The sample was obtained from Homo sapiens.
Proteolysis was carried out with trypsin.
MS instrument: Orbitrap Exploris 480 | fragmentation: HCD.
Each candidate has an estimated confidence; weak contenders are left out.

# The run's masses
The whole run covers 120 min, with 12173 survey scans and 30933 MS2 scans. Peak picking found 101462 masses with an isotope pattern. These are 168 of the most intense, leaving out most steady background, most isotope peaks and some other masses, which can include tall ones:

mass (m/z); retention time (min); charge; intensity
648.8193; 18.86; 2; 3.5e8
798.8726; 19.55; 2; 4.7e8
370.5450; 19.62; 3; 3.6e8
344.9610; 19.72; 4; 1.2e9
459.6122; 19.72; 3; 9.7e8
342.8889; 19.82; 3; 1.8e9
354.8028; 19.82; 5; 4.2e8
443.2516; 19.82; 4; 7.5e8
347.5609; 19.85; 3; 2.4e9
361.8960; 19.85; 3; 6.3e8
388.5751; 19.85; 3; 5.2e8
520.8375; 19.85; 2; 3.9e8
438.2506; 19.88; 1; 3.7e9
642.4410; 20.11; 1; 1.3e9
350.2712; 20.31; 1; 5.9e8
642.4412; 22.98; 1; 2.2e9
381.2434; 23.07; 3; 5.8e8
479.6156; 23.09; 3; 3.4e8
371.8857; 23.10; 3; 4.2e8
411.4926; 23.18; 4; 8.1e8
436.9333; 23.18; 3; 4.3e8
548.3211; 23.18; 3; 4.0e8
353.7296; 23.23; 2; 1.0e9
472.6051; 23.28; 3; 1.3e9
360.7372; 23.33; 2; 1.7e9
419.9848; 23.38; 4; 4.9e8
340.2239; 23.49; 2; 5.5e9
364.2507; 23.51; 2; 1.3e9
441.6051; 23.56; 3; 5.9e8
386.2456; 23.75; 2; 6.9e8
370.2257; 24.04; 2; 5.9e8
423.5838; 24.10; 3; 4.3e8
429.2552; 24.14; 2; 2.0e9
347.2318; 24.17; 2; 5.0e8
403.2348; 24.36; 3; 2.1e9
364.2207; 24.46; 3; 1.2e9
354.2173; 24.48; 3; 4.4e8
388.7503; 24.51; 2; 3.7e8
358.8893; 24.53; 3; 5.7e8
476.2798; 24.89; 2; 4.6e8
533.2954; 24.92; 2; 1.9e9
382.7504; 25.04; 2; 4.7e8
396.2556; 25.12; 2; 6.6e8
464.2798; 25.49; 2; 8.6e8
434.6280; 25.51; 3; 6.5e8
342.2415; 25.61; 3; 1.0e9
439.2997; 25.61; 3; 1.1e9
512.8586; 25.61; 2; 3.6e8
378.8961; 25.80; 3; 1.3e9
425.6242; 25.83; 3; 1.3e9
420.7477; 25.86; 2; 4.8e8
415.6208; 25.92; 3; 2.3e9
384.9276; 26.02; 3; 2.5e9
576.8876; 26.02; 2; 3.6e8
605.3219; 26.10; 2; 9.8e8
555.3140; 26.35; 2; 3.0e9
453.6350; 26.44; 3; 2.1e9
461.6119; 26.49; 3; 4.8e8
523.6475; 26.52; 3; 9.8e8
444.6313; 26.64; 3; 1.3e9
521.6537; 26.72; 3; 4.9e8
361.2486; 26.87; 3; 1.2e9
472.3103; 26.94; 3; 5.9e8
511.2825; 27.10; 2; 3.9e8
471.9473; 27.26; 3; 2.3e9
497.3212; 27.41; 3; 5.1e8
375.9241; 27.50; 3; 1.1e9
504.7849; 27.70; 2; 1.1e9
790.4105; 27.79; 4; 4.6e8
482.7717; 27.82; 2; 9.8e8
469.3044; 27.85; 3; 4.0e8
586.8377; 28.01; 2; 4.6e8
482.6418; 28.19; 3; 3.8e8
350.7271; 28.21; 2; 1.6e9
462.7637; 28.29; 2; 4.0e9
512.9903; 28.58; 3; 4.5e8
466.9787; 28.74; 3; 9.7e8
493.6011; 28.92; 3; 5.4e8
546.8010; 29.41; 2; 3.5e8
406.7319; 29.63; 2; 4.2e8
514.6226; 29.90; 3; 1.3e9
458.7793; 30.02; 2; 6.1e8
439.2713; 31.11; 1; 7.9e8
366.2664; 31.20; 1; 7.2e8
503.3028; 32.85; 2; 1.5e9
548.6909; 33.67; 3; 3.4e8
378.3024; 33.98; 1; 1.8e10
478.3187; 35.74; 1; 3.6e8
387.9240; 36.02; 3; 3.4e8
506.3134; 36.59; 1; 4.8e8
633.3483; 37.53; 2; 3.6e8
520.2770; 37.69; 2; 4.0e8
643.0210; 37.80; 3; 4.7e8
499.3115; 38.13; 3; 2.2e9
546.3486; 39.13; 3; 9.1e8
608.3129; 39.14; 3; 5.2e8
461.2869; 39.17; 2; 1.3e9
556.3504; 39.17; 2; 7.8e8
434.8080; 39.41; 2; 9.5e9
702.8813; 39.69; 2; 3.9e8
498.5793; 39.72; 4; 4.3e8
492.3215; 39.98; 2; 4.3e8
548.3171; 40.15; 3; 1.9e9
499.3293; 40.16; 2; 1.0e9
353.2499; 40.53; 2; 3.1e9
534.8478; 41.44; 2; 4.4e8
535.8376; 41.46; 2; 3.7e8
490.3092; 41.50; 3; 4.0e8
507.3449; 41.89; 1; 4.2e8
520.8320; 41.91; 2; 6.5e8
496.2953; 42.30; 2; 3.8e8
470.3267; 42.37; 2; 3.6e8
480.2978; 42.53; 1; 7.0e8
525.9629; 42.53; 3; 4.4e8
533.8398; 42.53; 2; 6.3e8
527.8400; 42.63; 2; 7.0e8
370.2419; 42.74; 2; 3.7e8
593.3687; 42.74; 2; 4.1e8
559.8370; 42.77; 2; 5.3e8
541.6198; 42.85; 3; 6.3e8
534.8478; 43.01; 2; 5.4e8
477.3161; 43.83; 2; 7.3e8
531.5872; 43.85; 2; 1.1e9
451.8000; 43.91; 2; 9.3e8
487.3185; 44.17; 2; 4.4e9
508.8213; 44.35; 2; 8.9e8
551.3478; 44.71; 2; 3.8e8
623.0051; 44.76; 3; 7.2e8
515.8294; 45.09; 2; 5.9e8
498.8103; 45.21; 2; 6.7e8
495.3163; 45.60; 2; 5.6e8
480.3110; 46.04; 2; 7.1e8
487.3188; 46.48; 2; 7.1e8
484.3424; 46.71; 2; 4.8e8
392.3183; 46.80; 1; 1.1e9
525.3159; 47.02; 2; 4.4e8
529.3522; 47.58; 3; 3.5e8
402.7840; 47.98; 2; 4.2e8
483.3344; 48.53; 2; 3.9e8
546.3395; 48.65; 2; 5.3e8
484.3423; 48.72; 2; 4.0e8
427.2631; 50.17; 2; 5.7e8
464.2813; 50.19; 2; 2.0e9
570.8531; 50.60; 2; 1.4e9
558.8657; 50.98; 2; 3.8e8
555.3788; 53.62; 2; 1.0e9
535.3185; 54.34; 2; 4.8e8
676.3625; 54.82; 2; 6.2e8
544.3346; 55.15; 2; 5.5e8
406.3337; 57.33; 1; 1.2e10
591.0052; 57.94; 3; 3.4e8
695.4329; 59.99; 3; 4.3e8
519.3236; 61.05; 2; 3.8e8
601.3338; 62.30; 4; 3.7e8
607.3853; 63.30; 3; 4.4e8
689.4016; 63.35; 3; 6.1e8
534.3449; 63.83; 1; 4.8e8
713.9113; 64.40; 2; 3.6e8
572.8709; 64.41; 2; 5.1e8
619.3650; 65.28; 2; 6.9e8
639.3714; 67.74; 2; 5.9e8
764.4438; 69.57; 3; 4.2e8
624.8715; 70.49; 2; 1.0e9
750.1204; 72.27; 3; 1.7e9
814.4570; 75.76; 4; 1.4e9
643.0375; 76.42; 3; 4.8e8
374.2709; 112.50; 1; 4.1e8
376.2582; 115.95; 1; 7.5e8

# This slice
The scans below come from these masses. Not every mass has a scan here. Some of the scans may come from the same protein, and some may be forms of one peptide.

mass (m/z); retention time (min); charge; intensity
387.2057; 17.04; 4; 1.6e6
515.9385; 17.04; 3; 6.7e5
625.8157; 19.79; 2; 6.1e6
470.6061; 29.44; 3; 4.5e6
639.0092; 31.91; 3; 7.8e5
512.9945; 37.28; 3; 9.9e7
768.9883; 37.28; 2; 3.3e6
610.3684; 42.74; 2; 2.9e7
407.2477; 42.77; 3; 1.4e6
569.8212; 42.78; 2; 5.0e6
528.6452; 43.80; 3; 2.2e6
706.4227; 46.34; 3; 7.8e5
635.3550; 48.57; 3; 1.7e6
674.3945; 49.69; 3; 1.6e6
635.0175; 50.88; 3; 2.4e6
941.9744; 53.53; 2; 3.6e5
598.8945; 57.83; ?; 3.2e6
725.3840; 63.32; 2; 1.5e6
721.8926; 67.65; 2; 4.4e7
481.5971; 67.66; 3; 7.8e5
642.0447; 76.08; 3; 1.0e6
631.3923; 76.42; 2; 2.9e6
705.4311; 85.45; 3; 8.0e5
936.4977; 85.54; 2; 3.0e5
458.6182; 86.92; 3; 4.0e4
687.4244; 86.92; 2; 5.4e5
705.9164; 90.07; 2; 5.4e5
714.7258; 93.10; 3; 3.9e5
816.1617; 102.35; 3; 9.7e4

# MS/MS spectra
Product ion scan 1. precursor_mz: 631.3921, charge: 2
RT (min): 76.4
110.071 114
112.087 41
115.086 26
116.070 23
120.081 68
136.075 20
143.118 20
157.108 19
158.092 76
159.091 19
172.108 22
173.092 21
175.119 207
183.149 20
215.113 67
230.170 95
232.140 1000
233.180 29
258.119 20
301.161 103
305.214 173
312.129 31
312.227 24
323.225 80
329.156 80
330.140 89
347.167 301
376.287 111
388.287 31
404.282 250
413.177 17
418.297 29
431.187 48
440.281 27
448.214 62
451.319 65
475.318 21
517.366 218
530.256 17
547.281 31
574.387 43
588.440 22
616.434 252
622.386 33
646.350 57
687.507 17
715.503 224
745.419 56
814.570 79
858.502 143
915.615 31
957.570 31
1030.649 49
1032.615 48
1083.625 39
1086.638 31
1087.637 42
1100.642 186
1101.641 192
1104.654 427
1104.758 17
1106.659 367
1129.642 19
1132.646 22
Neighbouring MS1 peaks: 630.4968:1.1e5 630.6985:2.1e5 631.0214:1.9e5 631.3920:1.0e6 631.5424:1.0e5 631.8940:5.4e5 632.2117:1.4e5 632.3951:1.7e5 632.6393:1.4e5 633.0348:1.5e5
Possible sequences:
  [TMTpro]-VLVVVTDGR (99%)
Protein: Collagen alpha-1(XII) chain (COL12A1, Q99715)
Peaks accounted for:
imm R-NH3: 112.087
y1-H2O: 157.108
y1-NH3: 158.092
y1: 175.119
y2-NH3: 215.113
y2: 232.140
cleaved tag: 305.214
int(LVV): 312.227
y3-H2O: 329.156
y3-NH3: 330.140
y3: 347.167
a1: 376.287
b1: 404.282
y4-NH3: 431.187
y4: 448.214
b2: 517.366
y5-NH3: 530.256
y5: 547.281
a3: 588.440
b3: 616.434
precursor-H2O^2: 622.386
y6: 646.350
a4: 687.507
b4: 715.503
y7: 745.419
b5: 814.570
y8: 858.502
b6: 915.615
b7: 1030.649

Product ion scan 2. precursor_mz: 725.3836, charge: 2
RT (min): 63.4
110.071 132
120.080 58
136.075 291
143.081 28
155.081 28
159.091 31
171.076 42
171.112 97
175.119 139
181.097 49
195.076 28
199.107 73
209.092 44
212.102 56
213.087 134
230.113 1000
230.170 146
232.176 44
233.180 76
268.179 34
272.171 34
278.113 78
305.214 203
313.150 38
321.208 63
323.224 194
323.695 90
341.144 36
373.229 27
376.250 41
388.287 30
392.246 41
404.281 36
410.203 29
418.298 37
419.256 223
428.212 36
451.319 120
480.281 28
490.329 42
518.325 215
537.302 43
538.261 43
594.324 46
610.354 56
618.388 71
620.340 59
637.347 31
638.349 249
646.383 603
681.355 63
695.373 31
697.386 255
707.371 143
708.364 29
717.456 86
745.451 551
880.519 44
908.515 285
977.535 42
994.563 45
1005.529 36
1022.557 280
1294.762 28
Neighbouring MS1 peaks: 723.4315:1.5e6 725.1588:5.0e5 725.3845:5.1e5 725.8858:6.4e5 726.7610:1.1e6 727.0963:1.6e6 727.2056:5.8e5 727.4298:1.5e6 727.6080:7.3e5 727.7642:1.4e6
Possible sequences:
  [TMTpro]-NVQVYNPTPN (99%)
Protein: Collagen alpha-1(XII) chain (COL12A1, Q99715)
Peaks accounted for:
imm Y: 136.075
int(PT-CO): 171.112
int(PT-H2O): 181.097
int(PT): 199.107
y2-H2O: 212.102
y2-NH3: 213.087
y2: 230.113
int(YN): 278.113
cleaved tag: 305.214
y3-H2O: 313.150
y4-H2O: 410.203
b1: 419.256
y4: 428.212
a2: 490.329
b2: 518.325
a3: 618.388
b3: 646.383
a4: 717.456
b4: 745.451
a5: 880.519
b5: 908.515
a6: 994.563
b6-NH3: 1005.529
b6: 1022.557

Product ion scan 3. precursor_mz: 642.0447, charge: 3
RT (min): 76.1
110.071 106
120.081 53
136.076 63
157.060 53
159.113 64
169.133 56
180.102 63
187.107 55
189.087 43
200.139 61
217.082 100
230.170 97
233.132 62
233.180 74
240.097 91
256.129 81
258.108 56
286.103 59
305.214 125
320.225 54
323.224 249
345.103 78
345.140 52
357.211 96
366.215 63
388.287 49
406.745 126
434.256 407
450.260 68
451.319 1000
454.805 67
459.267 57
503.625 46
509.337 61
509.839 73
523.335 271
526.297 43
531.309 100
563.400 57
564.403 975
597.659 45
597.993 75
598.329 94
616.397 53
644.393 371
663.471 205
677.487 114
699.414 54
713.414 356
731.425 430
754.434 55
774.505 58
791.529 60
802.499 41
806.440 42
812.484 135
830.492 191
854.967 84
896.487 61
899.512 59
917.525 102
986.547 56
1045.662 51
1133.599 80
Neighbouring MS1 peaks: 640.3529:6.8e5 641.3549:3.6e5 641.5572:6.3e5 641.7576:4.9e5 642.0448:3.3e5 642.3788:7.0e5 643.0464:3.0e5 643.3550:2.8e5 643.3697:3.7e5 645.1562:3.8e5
Possible sequences:
  [TMTpro]-EPISVSSEQVLK[TMTpro] (99%)
Protein: Carbonic anhydrase 2 (CA2, P00918)
Peaks accounted for:
int(SV-CO): 159.113
int(SV): 187.107
int(SE-CO): 189.087
int(SE): 217.082
int(EQ-H2O): 240.097
int(EQ): 258.108
cleaved tag: 305.214
int(SEQ): 345.140
b1: 434.256
y1: 451.319
b2: 531.309
y2: 564.403
a3: 616.397
b3: 644.393
y3: 663.471
b4-H2O: 713.414
b4: 731.425
y4-NH3: 774.505
y4: 791.529
a5: 802.499
b5-H2O: 812.484
b5: 830.492
b6-H2O: 899.512
b6: 917.525
b7-H2O: 986.547
b8: 1133.599

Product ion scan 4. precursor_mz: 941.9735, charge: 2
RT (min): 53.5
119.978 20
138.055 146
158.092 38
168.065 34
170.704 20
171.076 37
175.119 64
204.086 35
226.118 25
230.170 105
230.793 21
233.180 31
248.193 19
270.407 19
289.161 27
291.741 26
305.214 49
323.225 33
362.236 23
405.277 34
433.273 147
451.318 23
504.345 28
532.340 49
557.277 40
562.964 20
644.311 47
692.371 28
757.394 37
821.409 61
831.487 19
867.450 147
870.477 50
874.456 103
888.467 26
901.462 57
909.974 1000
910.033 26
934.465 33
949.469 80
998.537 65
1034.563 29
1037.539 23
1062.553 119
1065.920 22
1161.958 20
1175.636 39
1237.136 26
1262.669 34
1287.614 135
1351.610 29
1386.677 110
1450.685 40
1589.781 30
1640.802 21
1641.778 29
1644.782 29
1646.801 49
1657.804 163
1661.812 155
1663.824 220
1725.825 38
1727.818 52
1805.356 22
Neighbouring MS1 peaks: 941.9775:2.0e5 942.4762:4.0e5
Possible sequences:
  [TMTpro]-QVC[Carbamidomethyl]EQLISGQM[Oxidation]NR (99%)
Protein: Collagen alpha-1(XII) chain (COL12A1, Q99715)
Peaks accounted for:
y1-NH3: 158.092
y1: 175.119
y2: 289.161
cleaved tag: 305.214
a1: 405.277
b1: 433.273
a2: 504.345
b2: 532.340
y5-CH4SO: 557.277
y6-CH4SO: 644.311
b3: 692.371
y7-CH4SO: 757.394
b4: 821.409
y8-CH4SO: 870.477
precursor-CH4SO^2: 909.974
y8: 934.465
b5: 949.469
y9-CH4SO: 998.537
a6: 1034.563
b6: 1062.553
b7: 1175.636
b8: 1262.669
y11-CH4SO: 1287.614
y11: 1351.610
y12-CH4SO: 1386.677
y12: 1450.685

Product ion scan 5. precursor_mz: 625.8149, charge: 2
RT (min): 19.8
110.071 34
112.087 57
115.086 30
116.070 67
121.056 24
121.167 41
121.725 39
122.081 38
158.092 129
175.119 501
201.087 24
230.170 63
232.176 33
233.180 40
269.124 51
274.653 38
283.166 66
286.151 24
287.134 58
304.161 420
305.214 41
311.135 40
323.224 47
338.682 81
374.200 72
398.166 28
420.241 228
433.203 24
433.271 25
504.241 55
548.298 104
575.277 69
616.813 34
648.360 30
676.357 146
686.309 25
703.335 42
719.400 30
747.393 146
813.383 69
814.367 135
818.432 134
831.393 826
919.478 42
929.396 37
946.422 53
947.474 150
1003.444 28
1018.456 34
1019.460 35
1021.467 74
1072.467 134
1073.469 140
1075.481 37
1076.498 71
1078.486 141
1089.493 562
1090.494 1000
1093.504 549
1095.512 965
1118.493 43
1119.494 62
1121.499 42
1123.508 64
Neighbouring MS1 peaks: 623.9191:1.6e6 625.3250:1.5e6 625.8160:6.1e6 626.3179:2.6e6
Possible sequences:
  [TMTpro]-DQQAAEER (99%)
Protein: Thromboxane-A synthase (TBXAS1, P24557)
Peaks accounted for:
imm R-NH3: 112.087
y1-NH3: 158.092
y1: 175.119
int(AE): 201.087
y2-H2O: 286.151
y2-NH3: 287.134
y2: 304.161
cleaved tag: 305.214
b1: 420.241
y3: 433.203
y4: 504.241
b2: 548.298
y5: 575.277
precursor-H2O^2: 616.813
a3: 648.360
b3: 676.357
y6-NH3: 686.309
y6: 703.335
a4: 719.400
b4: 747.393
y7-H2O: 813.383
y7-NH3: 814.367
b5: 818.432
y7: 831.393
a6: 919.478
b6: 947.474

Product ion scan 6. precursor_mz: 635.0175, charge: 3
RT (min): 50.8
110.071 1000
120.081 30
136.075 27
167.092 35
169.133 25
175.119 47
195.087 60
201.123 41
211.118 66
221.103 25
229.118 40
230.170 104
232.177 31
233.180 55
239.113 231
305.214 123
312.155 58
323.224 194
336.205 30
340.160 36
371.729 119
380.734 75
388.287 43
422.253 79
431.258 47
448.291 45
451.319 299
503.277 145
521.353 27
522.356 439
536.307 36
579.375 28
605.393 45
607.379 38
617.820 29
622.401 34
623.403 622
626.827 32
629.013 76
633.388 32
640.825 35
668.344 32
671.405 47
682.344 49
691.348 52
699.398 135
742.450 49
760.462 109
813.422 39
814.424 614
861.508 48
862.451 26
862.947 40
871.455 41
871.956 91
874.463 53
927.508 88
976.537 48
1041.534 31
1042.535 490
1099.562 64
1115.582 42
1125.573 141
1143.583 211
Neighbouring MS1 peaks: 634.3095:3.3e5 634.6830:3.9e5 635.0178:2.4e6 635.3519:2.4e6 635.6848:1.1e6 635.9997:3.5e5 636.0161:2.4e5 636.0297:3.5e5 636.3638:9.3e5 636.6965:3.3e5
Possible sequences:
  [TMTpro]-Q[Ammonia-loss]SPVDIDTHTAK[TMTpro] (75%)
  something else (25%)
Protein: Carbonic anhydrase 2 (CA2, P00918), if the peptide is right
Peaks accounted for:
imm H: 110.071
int(DI-CO): 201.123
int(TH-CO): 211.118
int(TH-H2O): 221.103
int(DI): 229.118
int(TH): 239.113
cleaved tag: 305.214
int(PVD): 312.155
int(THT): 340.160
y4-H2O^2: 371.729
y4^2: 380.734
y5-H2O^2: 422.253
y5^2: 431.258
y1: 451.319
b2: 503.277
y2: 522.356
y7-H2O^2: 536.307
y3-H2O: 605.393
y3: 623.403
precursor-H2O^3: 629.013
b9^2: 640.825
a4: 671.405
b10-H2O^2: 682.344
b10^2: 691.348
b4: 699.398
y4-H2O: 742.450
y4: 760.462
b5: 814.424
y5: 861.508
b6: 927.508
y6: 976.537
b7: 1042.535
a8: 1115.582
b8-H2O: 1125.573
b8: 1143.583

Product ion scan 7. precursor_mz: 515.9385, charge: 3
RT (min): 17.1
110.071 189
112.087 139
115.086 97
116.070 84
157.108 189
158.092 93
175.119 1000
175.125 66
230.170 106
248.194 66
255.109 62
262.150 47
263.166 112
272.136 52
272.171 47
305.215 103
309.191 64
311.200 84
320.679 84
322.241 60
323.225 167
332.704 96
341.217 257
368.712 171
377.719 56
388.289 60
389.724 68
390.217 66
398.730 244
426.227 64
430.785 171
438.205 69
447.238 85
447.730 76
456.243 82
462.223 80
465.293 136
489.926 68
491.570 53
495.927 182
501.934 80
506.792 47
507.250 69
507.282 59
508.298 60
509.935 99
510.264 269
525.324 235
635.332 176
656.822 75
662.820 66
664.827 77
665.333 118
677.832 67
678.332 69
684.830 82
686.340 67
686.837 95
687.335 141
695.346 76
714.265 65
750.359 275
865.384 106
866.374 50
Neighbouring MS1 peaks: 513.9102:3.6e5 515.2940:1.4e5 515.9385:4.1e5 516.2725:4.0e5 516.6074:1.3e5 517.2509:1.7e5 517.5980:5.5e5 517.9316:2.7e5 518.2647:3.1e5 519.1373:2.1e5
Possible sequences:
  [TMTpro]-NTDDDRPPRR (95%)
Protein: Eukaryotic translation initiation factor 3 subunit A (EIF3A, Q14152)
Peaks accounted for:
imm R-NH3: 112.087
y1-H2O: 157.108
y1-NH3: 158.092
y1: 175.119
y4^2: 263.166
int(DR): 272.136
cleaved tag: 305.215
y5-NH3^2: 332.704
y5^2: 341.217
y6-H2O^2: 389.724
y6-NH3^2: 390.217
y6^2: 398.730
y7-H2O^2: 447.238
y7-NH3^2: 447.730
y7^2: 456.243
y4-NH3: 508.298
precursor-H2O^3: 509.935
precursor-NH3^3: 510.264
y4: 525.324
b3: 635.332
b9-NH3^2: 677.832
b9-NH3^2 isotope: 678.332
b4: 750.359
b5: 865.384

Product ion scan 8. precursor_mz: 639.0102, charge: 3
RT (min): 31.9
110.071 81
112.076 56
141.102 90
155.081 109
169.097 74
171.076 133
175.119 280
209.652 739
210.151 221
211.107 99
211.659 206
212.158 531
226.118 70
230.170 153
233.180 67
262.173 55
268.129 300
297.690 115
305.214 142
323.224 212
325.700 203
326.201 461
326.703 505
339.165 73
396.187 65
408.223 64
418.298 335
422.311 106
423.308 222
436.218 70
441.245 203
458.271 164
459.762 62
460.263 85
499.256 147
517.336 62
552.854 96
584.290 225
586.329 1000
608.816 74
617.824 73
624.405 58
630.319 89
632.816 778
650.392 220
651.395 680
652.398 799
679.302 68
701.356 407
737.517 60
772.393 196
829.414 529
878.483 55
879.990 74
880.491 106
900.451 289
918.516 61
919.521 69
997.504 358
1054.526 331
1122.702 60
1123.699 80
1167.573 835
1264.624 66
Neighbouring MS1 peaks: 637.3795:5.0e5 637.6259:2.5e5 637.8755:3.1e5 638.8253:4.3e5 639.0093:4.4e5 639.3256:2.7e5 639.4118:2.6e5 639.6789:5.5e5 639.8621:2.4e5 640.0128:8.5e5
Possible sequences: unknown

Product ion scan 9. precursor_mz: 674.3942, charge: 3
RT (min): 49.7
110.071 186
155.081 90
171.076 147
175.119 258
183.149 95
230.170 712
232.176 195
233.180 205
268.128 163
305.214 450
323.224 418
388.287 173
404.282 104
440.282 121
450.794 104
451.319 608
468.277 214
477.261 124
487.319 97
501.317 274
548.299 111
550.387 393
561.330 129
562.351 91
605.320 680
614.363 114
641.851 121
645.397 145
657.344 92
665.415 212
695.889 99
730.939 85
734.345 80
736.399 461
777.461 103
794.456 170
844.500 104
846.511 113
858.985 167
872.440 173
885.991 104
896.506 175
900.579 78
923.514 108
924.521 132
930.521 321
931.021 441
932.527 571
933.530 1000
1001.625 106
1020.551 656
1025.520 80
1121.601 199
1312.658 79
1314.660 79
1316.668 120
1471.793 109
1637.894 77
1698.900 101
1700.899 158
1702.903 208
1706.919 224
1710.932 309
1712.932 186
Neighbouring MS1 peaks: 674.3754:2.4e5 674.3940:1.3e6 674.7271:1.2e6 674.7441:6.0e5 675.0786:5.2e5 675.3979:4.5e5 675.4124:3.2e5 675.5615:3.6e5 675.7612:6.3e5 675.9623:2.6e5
Possible sequences:
  [TMTpro]-YK[TMTpro]TPEEDVK[TMTpro] (99%)
Protein: Collagen alpha-1(XII) chain (COL12A1, Q99715)
Peaks accounted for:
cleaved tag: 305.214
a1: 440.282
b2^2: 450.794
y1: 451.319
b1: 468.277
b3^2: 501.317
y2: 550.387
b5^2: 614.363
y3: 665.415
b7^2: 736.399
y8^2: 777.461
y4: 794.456
b2: 900.579
b3: 1001.625
y6: 1020.551
y7: 1121.601
b7: 1471.793

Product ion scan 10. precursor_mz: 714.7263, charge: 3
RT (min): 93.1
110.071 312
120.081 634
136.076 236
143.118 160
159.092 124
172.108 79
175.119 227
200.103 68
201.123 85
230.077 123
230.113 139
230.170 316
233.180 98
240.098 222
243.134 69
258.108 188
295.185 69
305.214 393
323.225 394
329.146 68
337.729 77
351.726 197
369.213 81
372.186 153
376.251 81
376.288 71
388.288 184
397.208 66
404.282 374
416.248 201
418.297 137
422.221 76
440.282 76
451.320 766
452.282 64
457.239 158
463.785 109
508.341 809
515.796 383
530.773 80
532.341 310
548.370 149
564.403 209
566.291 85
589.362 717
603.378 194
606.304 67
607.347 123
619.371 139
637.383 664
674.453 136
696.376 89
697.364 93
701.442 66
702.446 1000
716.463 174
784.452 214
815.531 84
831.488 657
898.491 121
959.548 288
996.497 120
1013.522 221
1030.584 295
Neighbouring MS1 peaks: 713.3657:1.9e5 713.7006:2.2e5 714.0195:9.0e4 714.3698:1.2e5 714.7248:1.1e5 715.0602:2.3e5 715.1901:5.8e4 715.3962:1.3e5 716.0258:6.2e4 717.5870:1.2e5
Possible sequences:
  [TMTpro]-VQGLEQAVDNFEGK[TMTpro] (99%)
Protein: BAG family molecular chaperone regulator 3 (BAG3, O95817)
Peaks accounted for:
imm F: 120.081
int(QA-CO): 172.108
int(QA): 200.103
int(DN): 230.077
int(EQ-CO): 230.113
int(EQ-H2O): 240.098
int(LE): 243.134
int(EQ): 258.108
cleaved tag: 305.214
int(EQA): 329.146
a1: 376.288
b1: 404.282
y1: 451.320
y2: 508.341
b2: 532.341
b3: 589.362
y3-H2O: 619.371
y3: 637.383
a4: 674.453
b4: 702.446
y4: 784.452
b5: 831.488
y5: 898.491
b6: 959.548
y6-NH3: 996.497
y6: 1013.522
b7: 1030.584

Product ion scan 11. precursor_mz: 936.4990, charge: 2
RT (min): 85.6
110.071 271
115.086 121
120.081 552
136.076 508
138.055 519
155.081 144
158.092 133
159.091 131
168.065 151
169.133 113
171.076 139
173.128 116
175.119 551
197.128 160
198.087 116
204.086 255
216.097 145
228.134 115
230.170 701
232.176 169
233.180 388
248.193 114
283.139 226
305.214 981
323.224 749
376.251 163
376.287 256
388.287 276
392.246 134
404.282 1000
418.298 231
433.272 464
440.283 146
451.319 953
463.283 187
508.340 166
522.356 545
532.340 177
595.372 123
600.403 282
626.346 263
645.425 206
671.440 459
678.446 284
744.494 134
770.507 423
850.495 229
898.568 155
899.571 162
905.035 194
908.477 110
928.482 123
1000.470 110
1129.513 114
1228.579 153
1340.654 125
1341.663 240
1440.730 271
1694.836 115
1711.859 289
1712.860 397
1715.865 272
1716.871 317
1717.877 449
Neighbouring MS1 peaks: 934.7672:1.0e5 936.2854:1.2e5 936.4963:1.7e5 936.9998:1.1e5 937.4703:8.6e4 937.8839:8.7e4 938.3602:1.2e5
Possible sequences:
  [TMTpro]-QVLVENFSNFTNR (90%)
Protein: Thromboxane-A synthase (TBXAS1, P24557)
Peaks accounted for:
imm F: 120.081
y1-NH3: 158.092
y1: 175.119
cleaved tag: 305.214
b1: 433.272
b2: 532.340
b3: 645.425
b4: 744.494
y11: 1340.654
Probably mixed in: [TMTpro]-VPVAVQGEDTVQSLTQGDGVAK[TMTpro]/3 at m/z 936.18, with y1 451.319, y2 522.356, b3 600.403, b4 671.440, y4 678.446, b5 770.507, y6 850.495, b6 898.568

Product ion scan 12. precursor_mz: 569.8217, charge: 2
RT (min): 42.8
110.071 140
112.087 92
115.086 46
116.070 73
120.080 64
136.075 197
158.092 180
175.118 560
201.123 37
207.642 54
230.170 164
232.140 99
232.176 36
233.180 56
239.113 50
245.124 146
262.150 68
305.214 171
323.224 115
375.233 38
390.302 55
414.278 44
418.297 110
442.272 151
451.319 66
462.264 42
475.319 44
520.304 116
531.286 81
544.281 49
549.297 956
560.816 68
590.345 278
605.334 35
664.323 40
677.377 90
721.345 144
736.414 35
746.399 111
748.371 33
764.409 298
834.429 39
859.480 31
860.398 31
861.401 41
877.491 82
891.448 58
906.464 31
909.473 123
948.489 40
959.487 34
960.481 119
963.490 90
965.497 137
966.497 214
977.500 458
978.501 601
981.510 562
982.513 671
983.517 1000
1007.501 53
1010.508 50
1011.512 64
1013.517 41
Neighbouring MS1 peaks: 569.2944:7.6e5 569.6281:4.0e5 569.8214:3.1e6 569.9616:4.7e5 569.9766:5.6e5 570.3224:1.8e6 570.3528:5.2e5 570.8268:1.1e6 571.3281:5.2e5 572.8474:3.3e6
Possible sequences:
  [TMTpro]-LGDSSLSR (99%)
Protein: Eukaryotic translation initiation factor 3 subunit A (EIF3A, Q14152)
Peaks accounted for:
imm R-NH3: 112.087
y1-NH3: 158.092
y1: 175.118
y2-NH3: 245.124
y2: 262.150
cleaved tag: 305.214
y3: 375.233
a1: 390.302
b1: 418.297
y4: 462.264
b2: 475.319
y5-H2O: 531.286
y5: 549.297
precursor-H2O^2: 560.816
b3: 590.345
y6: 664.323
b4: 677.377
y7: 721.345
a5: 736.414
b5-H2O: 746.399
b5: 764.409
b6-H2O: 859.480
b6: 877.491

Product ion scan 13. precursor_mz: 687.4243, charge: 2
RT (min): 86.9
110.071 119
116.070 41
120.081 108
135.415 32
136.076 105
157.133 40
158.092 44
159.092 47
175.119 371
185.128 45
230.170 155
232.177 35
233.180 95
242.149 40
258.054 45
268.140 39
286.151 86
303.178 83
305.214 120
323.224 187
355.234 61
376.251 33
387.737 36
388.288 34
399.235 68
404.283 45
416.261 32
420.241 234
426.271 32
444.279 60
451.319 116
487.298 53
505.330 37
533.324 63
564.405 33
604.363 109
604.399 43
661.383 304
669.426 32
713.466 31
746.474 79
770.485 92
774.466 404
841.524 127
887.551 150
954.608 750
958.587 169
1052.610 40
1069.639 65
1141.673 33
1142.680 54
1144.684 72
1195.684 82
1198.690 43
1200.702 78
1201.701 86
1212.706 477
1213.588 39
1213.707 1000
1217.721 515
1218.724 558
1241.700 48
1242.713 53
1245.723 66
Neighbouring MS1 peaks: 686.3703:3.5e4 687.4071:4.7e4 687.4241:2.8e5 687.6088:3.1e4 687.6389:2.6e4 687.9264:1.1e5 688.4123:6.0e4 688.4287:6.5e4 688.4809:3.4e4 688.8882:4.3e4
Possible sequences:
  [TMTpro]-DLAGIIAIQR (99%)
Protein: Spectrin beta chain, erythrocytic (SPTB, P11277)
Peaks accounted for:
y1-NH3: 158.092
y1: 175.119
int(LAG): 242.149
y2-NH3: 286.151
y2: 303.178
cleaved tag: 305.214
int(LAGI): 355.234
y3-NH3: 399.235
y3: 416.261
b1: 420.241
int(IAIQ): 426.271
y4: 487.298
a2: 505.330
b2: 533.324
b3: 604.363
b4: 661.383
y6: 713.466
a5: 746.474
y7: 770.485
b5: 774.466
y8: 841.524
b6: 887.551
y9: 954.608
b7: 958.587

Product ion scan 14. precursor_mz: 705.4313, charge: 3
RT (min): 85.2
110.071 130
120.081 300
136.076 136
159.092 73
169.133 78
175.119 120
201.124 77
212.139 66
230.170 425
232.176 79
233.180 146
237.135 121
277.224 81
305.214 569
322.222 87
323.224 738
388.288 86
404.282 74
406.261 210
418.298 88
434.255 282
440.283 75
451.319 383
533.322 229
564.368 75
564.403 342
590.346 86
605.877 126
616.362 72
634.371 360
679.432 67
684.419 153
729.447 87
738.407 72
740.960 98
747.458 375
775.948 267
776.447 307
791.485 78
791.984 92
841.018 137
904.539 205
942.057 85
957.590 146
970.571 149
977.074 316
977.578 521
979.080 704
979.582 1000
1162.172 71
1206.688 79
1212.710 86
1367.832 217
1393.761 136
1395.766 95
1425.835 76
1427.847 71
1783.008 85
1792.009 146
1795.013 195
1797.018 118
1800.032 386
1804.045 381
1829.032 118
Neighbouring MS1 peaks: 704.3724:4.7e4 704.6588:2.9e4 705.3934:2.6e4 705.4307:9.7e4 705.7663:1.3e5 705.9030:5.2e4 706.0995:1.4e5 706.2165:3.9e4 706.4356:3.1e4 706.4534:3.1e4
Possible sequences:
  [TMTpro]-EVTLPLPRPQDLK[TMTpro] (99%)
Protein: Collagen alpha-1(XII) chain (COL12A1, Q99715)
Peaks accounted for:
cleaved tag: 305.214
a1: 406.261
b1: 434.255
y1: 451.319
b2: 533.322
y2: 564.403
b8^2: 605.877
b3-H2O: 616.362
b3: 634.371
y3: 679.432
y9^2: 684.419
b4-H2O: 729.447
y10^2: 740.960
b4: 747.458
b11^2: 775.948
b11^2 isotope: 776.447
y11^2: 791.485
y11^2 isotope: 791.984
y12^2: 841.018
y5: 904.539
b6: 957.590
y9: 1367.832

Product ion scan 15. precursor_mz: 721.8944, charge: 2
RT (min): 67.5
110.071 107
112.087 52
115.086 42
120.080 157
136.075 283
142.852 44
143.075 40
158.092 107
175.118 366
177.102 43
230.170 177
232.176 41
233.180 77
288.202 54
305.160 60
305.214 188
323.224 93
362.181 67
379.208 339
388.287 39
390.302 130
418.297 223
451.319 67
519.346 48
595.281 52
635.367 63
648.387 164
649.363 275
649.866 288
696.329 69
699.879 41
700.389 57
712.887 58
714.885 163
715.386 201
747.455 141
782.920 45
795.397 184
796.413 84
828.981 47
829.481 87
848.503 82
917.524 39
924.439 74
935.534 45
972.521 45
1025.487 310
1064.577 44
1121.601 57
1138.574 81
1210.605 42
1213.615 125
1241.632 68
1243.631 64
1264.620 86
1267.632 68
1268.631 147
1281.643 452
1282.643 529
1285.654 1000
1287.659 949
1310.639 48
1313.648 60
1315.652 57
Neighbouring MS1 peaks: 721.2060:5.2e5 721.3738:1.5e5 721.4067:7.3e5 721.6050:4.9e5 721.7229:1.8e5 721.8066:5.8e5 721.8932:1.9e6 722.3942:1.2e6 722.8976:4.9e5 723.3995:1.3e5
Possible sequences:
  [TMTpro]-ITEVTSEGFR (99%)
Protein: Collagen alpha-1(XII) chain (COL12A1, Q99715)
Peaks accounted for:
imm R-NH3: 112.087
imm F: 120.080
y1-NH3: 158.092
y1: 175.118
y2-NH3: 305.160
cleaved tag: 305.214
y3-NH3: 362.181
y3: 379.208
a1: 390.302
b1: 418.297
b2: 519.346
y5: 595.281
b3: 648.387
y6: 696.329
precursor-H2O^2: 712.887
b4: 747.455
y7: 795.397
b5: 848.503
b6-H2O: 917.524
y8: 924.439
b6: 935.534
y9: 1025.487
b7: 1064.577
b8: 1121.601

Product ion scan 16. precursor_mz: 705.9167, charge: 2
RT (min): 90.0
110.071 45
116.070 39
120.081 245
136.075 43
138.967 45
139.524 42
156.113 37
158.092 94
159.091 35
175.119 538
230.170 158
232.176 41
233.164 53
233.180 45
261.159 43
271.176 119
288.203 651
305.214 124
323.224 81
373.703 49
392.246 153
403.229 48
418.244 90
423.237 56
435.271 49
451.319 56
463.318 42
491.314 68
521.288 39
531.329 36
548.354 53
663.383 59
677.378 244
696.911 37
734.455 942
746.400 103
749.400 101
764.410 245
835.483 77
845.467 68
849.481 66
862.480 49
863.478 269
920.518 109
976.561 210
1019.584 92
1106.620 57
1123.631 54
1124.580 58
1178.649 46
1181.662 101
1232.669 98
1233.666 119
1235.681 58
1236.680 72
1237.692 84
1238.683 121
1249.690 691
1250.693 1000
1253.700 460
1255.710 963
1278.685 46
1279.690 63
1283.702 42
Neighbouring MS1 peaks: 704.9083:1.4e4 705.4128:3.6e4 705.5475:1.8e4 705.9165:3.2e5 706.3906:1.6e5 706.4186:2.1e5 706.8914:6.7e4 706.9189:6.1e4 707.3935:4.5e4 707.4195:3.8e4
Possible sequences:
  [TMTpro]-SVADSVLFLR (99%)
Protein: Thromboxane-A synthase (TBXAS1, P24557)
Peaks accounted for:
imm F: 120.081
y1-NH3: 158.092
y1: 175.119
int(LF-CO): 233.164
int(LF): 261.159
y2-NH3: 271.176
y2: 288.203
cleaved tag: 305.214
b1: 392.246
y3-NH3: 418.244
y3: 435.271
a2: 463.318
b2: 491.314
y4-NH3: 531.329
y4: 548.354
b4: 677.378
precursor-H2O^2: 696.911
y6: 734.455
b5-H2O: 746.400
b5: 764.410
a6: 835.483
b6-H2O: 845.467
y7: 849.481
b6: 863.478
y8: 920.518
b7: 976.561
y9: 1019.584
b8: 1123.631

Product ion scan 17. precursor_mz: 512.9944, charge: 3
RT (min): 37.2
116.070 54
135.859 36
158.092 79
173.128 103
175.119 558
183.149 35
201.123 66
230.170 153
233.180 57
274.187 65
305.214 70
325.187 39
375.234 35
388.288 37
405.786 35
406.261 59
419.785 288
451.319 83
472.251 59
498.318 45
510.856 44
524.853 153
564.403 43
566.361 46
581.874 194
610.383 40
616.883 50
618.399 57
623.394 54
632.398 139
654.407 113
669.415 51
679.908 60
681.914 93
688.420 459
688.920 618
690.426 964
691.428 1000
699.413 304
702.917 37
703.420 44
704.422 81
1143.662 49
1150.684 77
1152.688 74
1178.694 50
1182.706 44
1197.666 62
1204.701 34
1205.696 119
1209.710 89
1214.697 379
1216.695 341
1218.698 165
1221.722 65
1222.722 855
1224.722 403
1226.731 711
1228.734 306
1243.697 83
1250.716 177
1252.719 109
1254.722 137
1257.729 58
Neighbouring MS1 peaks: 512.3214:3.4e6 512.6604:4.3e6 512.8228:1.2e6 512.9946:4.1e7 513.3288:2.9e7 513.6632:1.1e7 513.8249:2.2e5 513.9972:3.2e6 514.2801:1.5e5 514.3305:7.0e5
Possible sequences:
  [TMTpro]-TK[TMTpro]PLNTVR (99%)
Protein: Collagen alpha-1(XII) chain (COL12A1, Q99715)
Peaks accounted for:
y1-NH3: 158.092
y1: 175.119
y2: 274.187
cleaved tag: 305.214
y3: 375.234
b1: 406.261
b2^2: 419.785
y4-NH3: 472.251
b4^2: 524.853
y7^2: 566.361
b5^2: 581.874
b6-H2O^2: 623.394
b6^2: 632.398
y6: 699.413

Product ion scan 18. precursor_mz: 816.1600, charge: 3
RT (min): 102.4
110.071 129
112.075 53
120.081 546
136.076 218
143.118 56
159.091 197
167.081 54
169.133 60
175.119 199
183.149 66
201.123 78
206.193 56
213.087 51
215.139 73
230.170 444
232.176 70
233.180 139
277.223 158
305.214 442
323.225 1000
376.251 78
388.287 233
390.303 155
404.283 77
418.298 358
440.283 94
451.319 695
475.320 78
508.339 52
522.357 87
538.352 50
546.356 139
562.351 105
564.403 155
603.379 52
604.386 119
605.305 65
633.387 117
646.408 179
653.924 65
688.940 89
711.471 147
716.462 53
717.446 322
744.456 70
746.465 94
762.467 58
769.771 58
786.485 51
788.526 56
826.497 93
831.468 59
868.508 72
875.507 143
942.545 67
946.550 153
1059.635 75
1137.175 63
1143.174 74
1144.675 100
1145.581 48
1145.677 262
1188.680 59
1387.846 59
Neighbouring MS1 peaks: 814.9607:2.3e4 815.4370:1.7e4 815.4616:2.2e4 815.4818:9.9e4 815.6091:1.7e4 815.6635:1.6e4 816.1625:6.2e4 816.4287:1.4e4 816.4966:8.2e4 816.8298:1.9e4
Possible sequences:
  [TMTpro]-LQSLEAIEK[TMTpro]DFLK[TMTpro] (99%)
Protein: Filamin A-interacting protein 1-like (FILIP1L, Q4L180)
Peaks accounted for:
imm F: 120.081
cleaved tag: 305.214
a1: 390.303
b1: 418.298
y1: 451.319
b2: 546.356
y2: 564.403
b3: 633.387
y3: 711.471
b4: 746.465
y8^2: 786.485
y4: 826.497
b10^2: 868.508
b5: 875.507
y11-NH3^2: 942.545
b6: 946.550
b7: 1059.635
b8: 1188.680
y6: 1387.846

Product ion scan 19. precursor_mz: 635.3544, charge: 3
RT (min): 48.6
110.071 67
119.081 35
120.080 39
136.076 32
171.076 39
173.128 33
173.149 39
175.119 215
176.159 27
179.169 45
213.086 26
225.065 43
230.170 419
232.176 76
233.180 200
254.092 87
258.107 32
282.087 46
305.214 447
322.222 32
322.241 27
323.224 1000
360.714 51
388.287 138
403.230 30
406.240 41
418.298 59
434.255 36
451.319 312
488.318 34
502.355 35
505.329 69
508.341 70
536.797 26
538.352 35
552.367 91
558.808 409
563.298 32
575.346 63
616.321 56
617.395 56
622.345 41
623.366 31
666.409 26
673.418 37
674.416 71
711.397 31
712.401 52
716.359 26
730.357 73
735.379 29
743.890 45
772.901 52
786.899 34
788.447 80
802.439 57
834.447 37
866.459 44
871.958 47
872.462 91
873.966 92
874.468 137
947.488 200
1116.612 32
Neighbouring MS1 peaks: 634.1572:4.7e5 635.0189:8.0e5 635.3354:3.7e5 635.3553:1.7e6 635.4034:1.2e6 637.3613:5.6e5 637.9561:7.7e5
Possible sequences:
  [TMTpro]-LSPADGTRGQEITVR (99%)
Protein: Collagen alpha-1(XII) chain (COL12A1, Q99715)
Peaks accounted for:
y1: 175.119
cleaved tag: 305.214
b1: 418.298
y4: 488.318
b2: 505.329
y10^2: 558.808
y11^2: 616.321
b4: 673.418
y14^2: 743.890
b5: 788.447
y7: 802.439
y10: 1116.612

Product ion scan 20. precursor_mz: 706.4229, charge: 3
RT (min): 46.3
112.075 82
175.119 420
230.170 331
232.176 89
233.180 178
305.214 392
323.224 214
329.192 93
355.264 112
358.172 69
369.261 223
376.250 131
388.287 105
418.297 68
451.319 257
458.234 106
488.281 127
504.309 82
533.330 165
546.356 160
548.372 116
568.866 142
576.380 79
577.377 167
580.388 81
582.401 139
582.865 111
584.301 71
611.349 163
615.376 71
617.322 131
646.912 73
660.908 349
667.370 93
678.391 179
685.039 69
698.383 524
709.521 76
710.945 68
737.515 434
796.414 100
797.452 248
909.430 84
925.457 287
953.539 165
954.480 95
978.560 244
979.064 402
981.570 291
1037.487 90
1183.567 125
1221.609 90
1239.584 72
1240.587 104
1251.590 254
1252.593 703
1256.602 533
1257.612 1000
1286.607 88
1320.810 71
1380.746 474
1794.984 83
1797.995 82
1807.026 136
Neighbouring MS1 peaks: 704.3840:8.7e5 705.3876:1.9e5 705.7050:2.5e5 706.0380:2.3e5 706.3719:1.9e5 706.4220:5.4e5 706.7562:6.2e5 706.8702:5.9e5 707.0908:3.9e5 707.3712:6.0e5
Possible sequences:
  [TMTpro]-K[TMTpro]P[Oxidation]GASVRVSC[Carbamidomethyl]K[TMTpro] (65%)
  something else (35%)
Protein: Immunoglobulin epsilon heavy chain (P0DOX4), if the peptide is right
Peaks accounted for:
cleaved tag: 305.214
b1^2: 369.261
y1: 451.319
b5^2: 533.330
b6^2: 582.865
y2: 611.349
b7^2: 660.908
y3: 698.383
a1: 709.521
b1: 737.515
y4: 797.452
y5: 953.539
b7: 1320.810
y10: 1380.746

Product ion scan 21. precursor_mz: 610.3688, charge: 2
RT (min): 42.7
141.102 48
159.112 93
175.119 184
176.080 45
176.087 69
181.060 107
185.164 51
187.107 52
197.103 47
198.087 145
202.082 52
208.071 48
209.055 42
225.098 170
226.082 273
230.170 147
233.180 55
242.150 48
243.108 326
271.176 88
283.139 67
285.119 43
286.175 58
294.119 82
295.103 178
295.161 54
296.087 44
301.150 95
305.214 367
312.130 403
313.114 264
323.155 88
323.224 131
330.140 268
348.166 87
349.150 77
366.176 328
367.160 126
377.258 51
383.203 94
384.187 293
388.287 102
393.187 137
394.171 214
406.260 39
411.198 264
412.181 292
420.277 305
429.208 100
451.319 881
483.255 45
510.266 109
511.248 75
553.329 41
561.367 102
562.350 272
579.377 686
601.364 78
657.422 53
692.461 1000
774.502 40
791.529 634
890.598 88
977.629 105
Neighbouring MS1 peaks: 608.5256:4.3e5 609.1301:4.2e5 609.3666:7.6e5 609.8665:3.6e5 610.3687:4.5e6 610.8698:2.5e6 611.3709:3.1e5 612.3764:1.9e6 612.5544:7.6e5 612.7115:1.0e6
Possible sequences:
  QNSVVLQK[TMTpro] (99%)
Protein: Collagen alpha-1(XII) chain (COL12A1, Q99715)
Peaks accounted for:
int(SV-CO): 159.112
int(SV): 187.107
int(NS): 202.082
b2-H2O: 225.098
b2-NH3: 226.082
int(LQ): 242.150
b2: 243.108
int(NSV-H2O): 283.139
int(SVV): 286.175
int(NSV): 301.150
cleaved tag: 305.214
b3-H2O: 312.130
b3-NH3: 313.114
b3: 330.140
b4-H2O: 411.198
b4-NH3: 412.181
b4: 429.208
y1: 451.319
b5-H2O: 510.266
b5-NH3: 511.248
y2-H2O: 561.367
y2-NH3: 562.350
y2: 579.377
precursor-H2O^2: 601.364
y3: 692.461
y4-NH3: 774.502
y4: 791.529
y5: 890.598
y6: 977.629

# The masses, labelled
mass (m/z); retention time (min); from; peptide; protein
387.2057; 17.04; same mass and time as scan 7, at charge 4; [TMTpro]-NTDDDRPPRR; EIF3A
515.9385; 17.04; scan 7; [TMTpro]-NTDDDRPPRR; EIF3A
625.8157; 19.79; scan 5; [TMTpro]-DQQAAEER; TBXAS1
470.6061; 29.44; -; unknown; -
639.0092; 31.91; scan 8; unknown; -
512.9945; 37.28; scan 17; [TMTpro]-TK[TMTpro]PLNTVR; COL12A1
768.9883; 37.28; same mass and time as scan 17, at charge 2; [TMTpro]-TK[TMTpro]PLNTVR; COL12A1
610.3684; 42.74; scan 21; QNSVVLQK[TMTpro]; COL12A1
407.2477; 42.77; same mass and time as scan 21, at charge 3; QNSVVLQK[TMTpro]; COL12A1
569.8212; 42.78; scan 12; [TMTpro]-LGDSSLSR; EIF3A
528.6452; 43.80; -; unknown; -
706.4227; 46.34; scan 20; [TMTpro]-K[TMTpro]P[Oxidation]GASVRVSC[Carbamidomethyl]K[TMTpro] (uncertain); Immunoglobulin epsilon heavy chain (P0DOX4), if the peptide is right
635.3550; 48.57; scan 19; [TMTpro]-LSPADGTRGQEITVR; COL12A1
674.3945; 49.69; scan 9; [TMTpro]-YK[TMTpro]TPEEDVK[TMTpro]; COL12A1
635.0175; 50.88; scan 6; [TMTpro]-Q[Ammonia-loss]SPVDIDTHTAK[TMTpro] (uncertain); CA2, if the peptide is right
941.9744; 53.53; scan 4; [TMTpro]-QVC[Carbamidomethyl]EQLISGQM[Oxidation]NR; COL12A1
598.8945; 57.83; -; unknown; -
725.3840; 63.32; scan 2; [TMTpro]-NVQVYNPTPN; COL12A1
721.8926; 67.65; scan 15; [TMTpro]-ITEVTSEGFR; COL12A1
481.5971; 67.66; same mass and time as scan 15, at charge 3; [TMTpro]-ITEVTSEGFR; COL12A1
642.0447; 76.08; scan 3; [TMTpro]-EPISVSSEQVLK[TMTpro]; CA2
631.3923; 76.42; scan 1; [TMTpro]-VLVVVTDGR; COL12A1
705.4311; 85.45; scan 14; [TMTpro]-EVTLPLPRPQDLK[TMTpro]; COL12A1
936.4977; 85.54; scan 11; [TMTpro]-QVLVENFSNFTNR; TBXAS1
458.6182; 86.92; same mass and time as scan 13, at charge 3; [TMTpro]-DLAGIIAIQR; SPTB
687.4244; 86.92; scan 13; [TMTpro]-DLAGIIAIQR; SPTB
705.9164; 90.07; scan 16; [TMTpro]-SVADSVLFLR; TBXAS1
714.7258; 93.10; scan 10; [TMTpro]-VQGLEQAVDNFEGK[TMTpro]; BAG3
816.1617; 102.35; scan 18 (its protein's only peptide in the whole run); [TMTpro]-LQSLEAIEK[TMTpro]DFLK[TMTpro]; FILIP1L (rests on one peptide)

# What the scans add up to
- Scans 1, 2, 4, 9, 14, 15, 17, 19 and 21: 9 peptides of Collagen alpha-1(XII) chain (COL12A1, Q99715). These scans cover residues 1561-1573, 1600-1608, 1663-1672, 1805-1812, 1841-1848, 1939-1948, 2237-2251, 2428-2436 and 2910-2922 of its 3063 residues.
- Scans 5, 11 and 16: 3 peptides of Thromboxane-A synthase (TBXAS1, P24557). These scans cover residues 98-110, 119-128 and 267-274 of its 533 residues.
- Scans 7 and 12: 2 peptides of Eukaryotic translation initiation factor 3 subunit A (EIF3A, Q14152). These scans cover residues 878-885 and 991-1000 of its 1382 residues.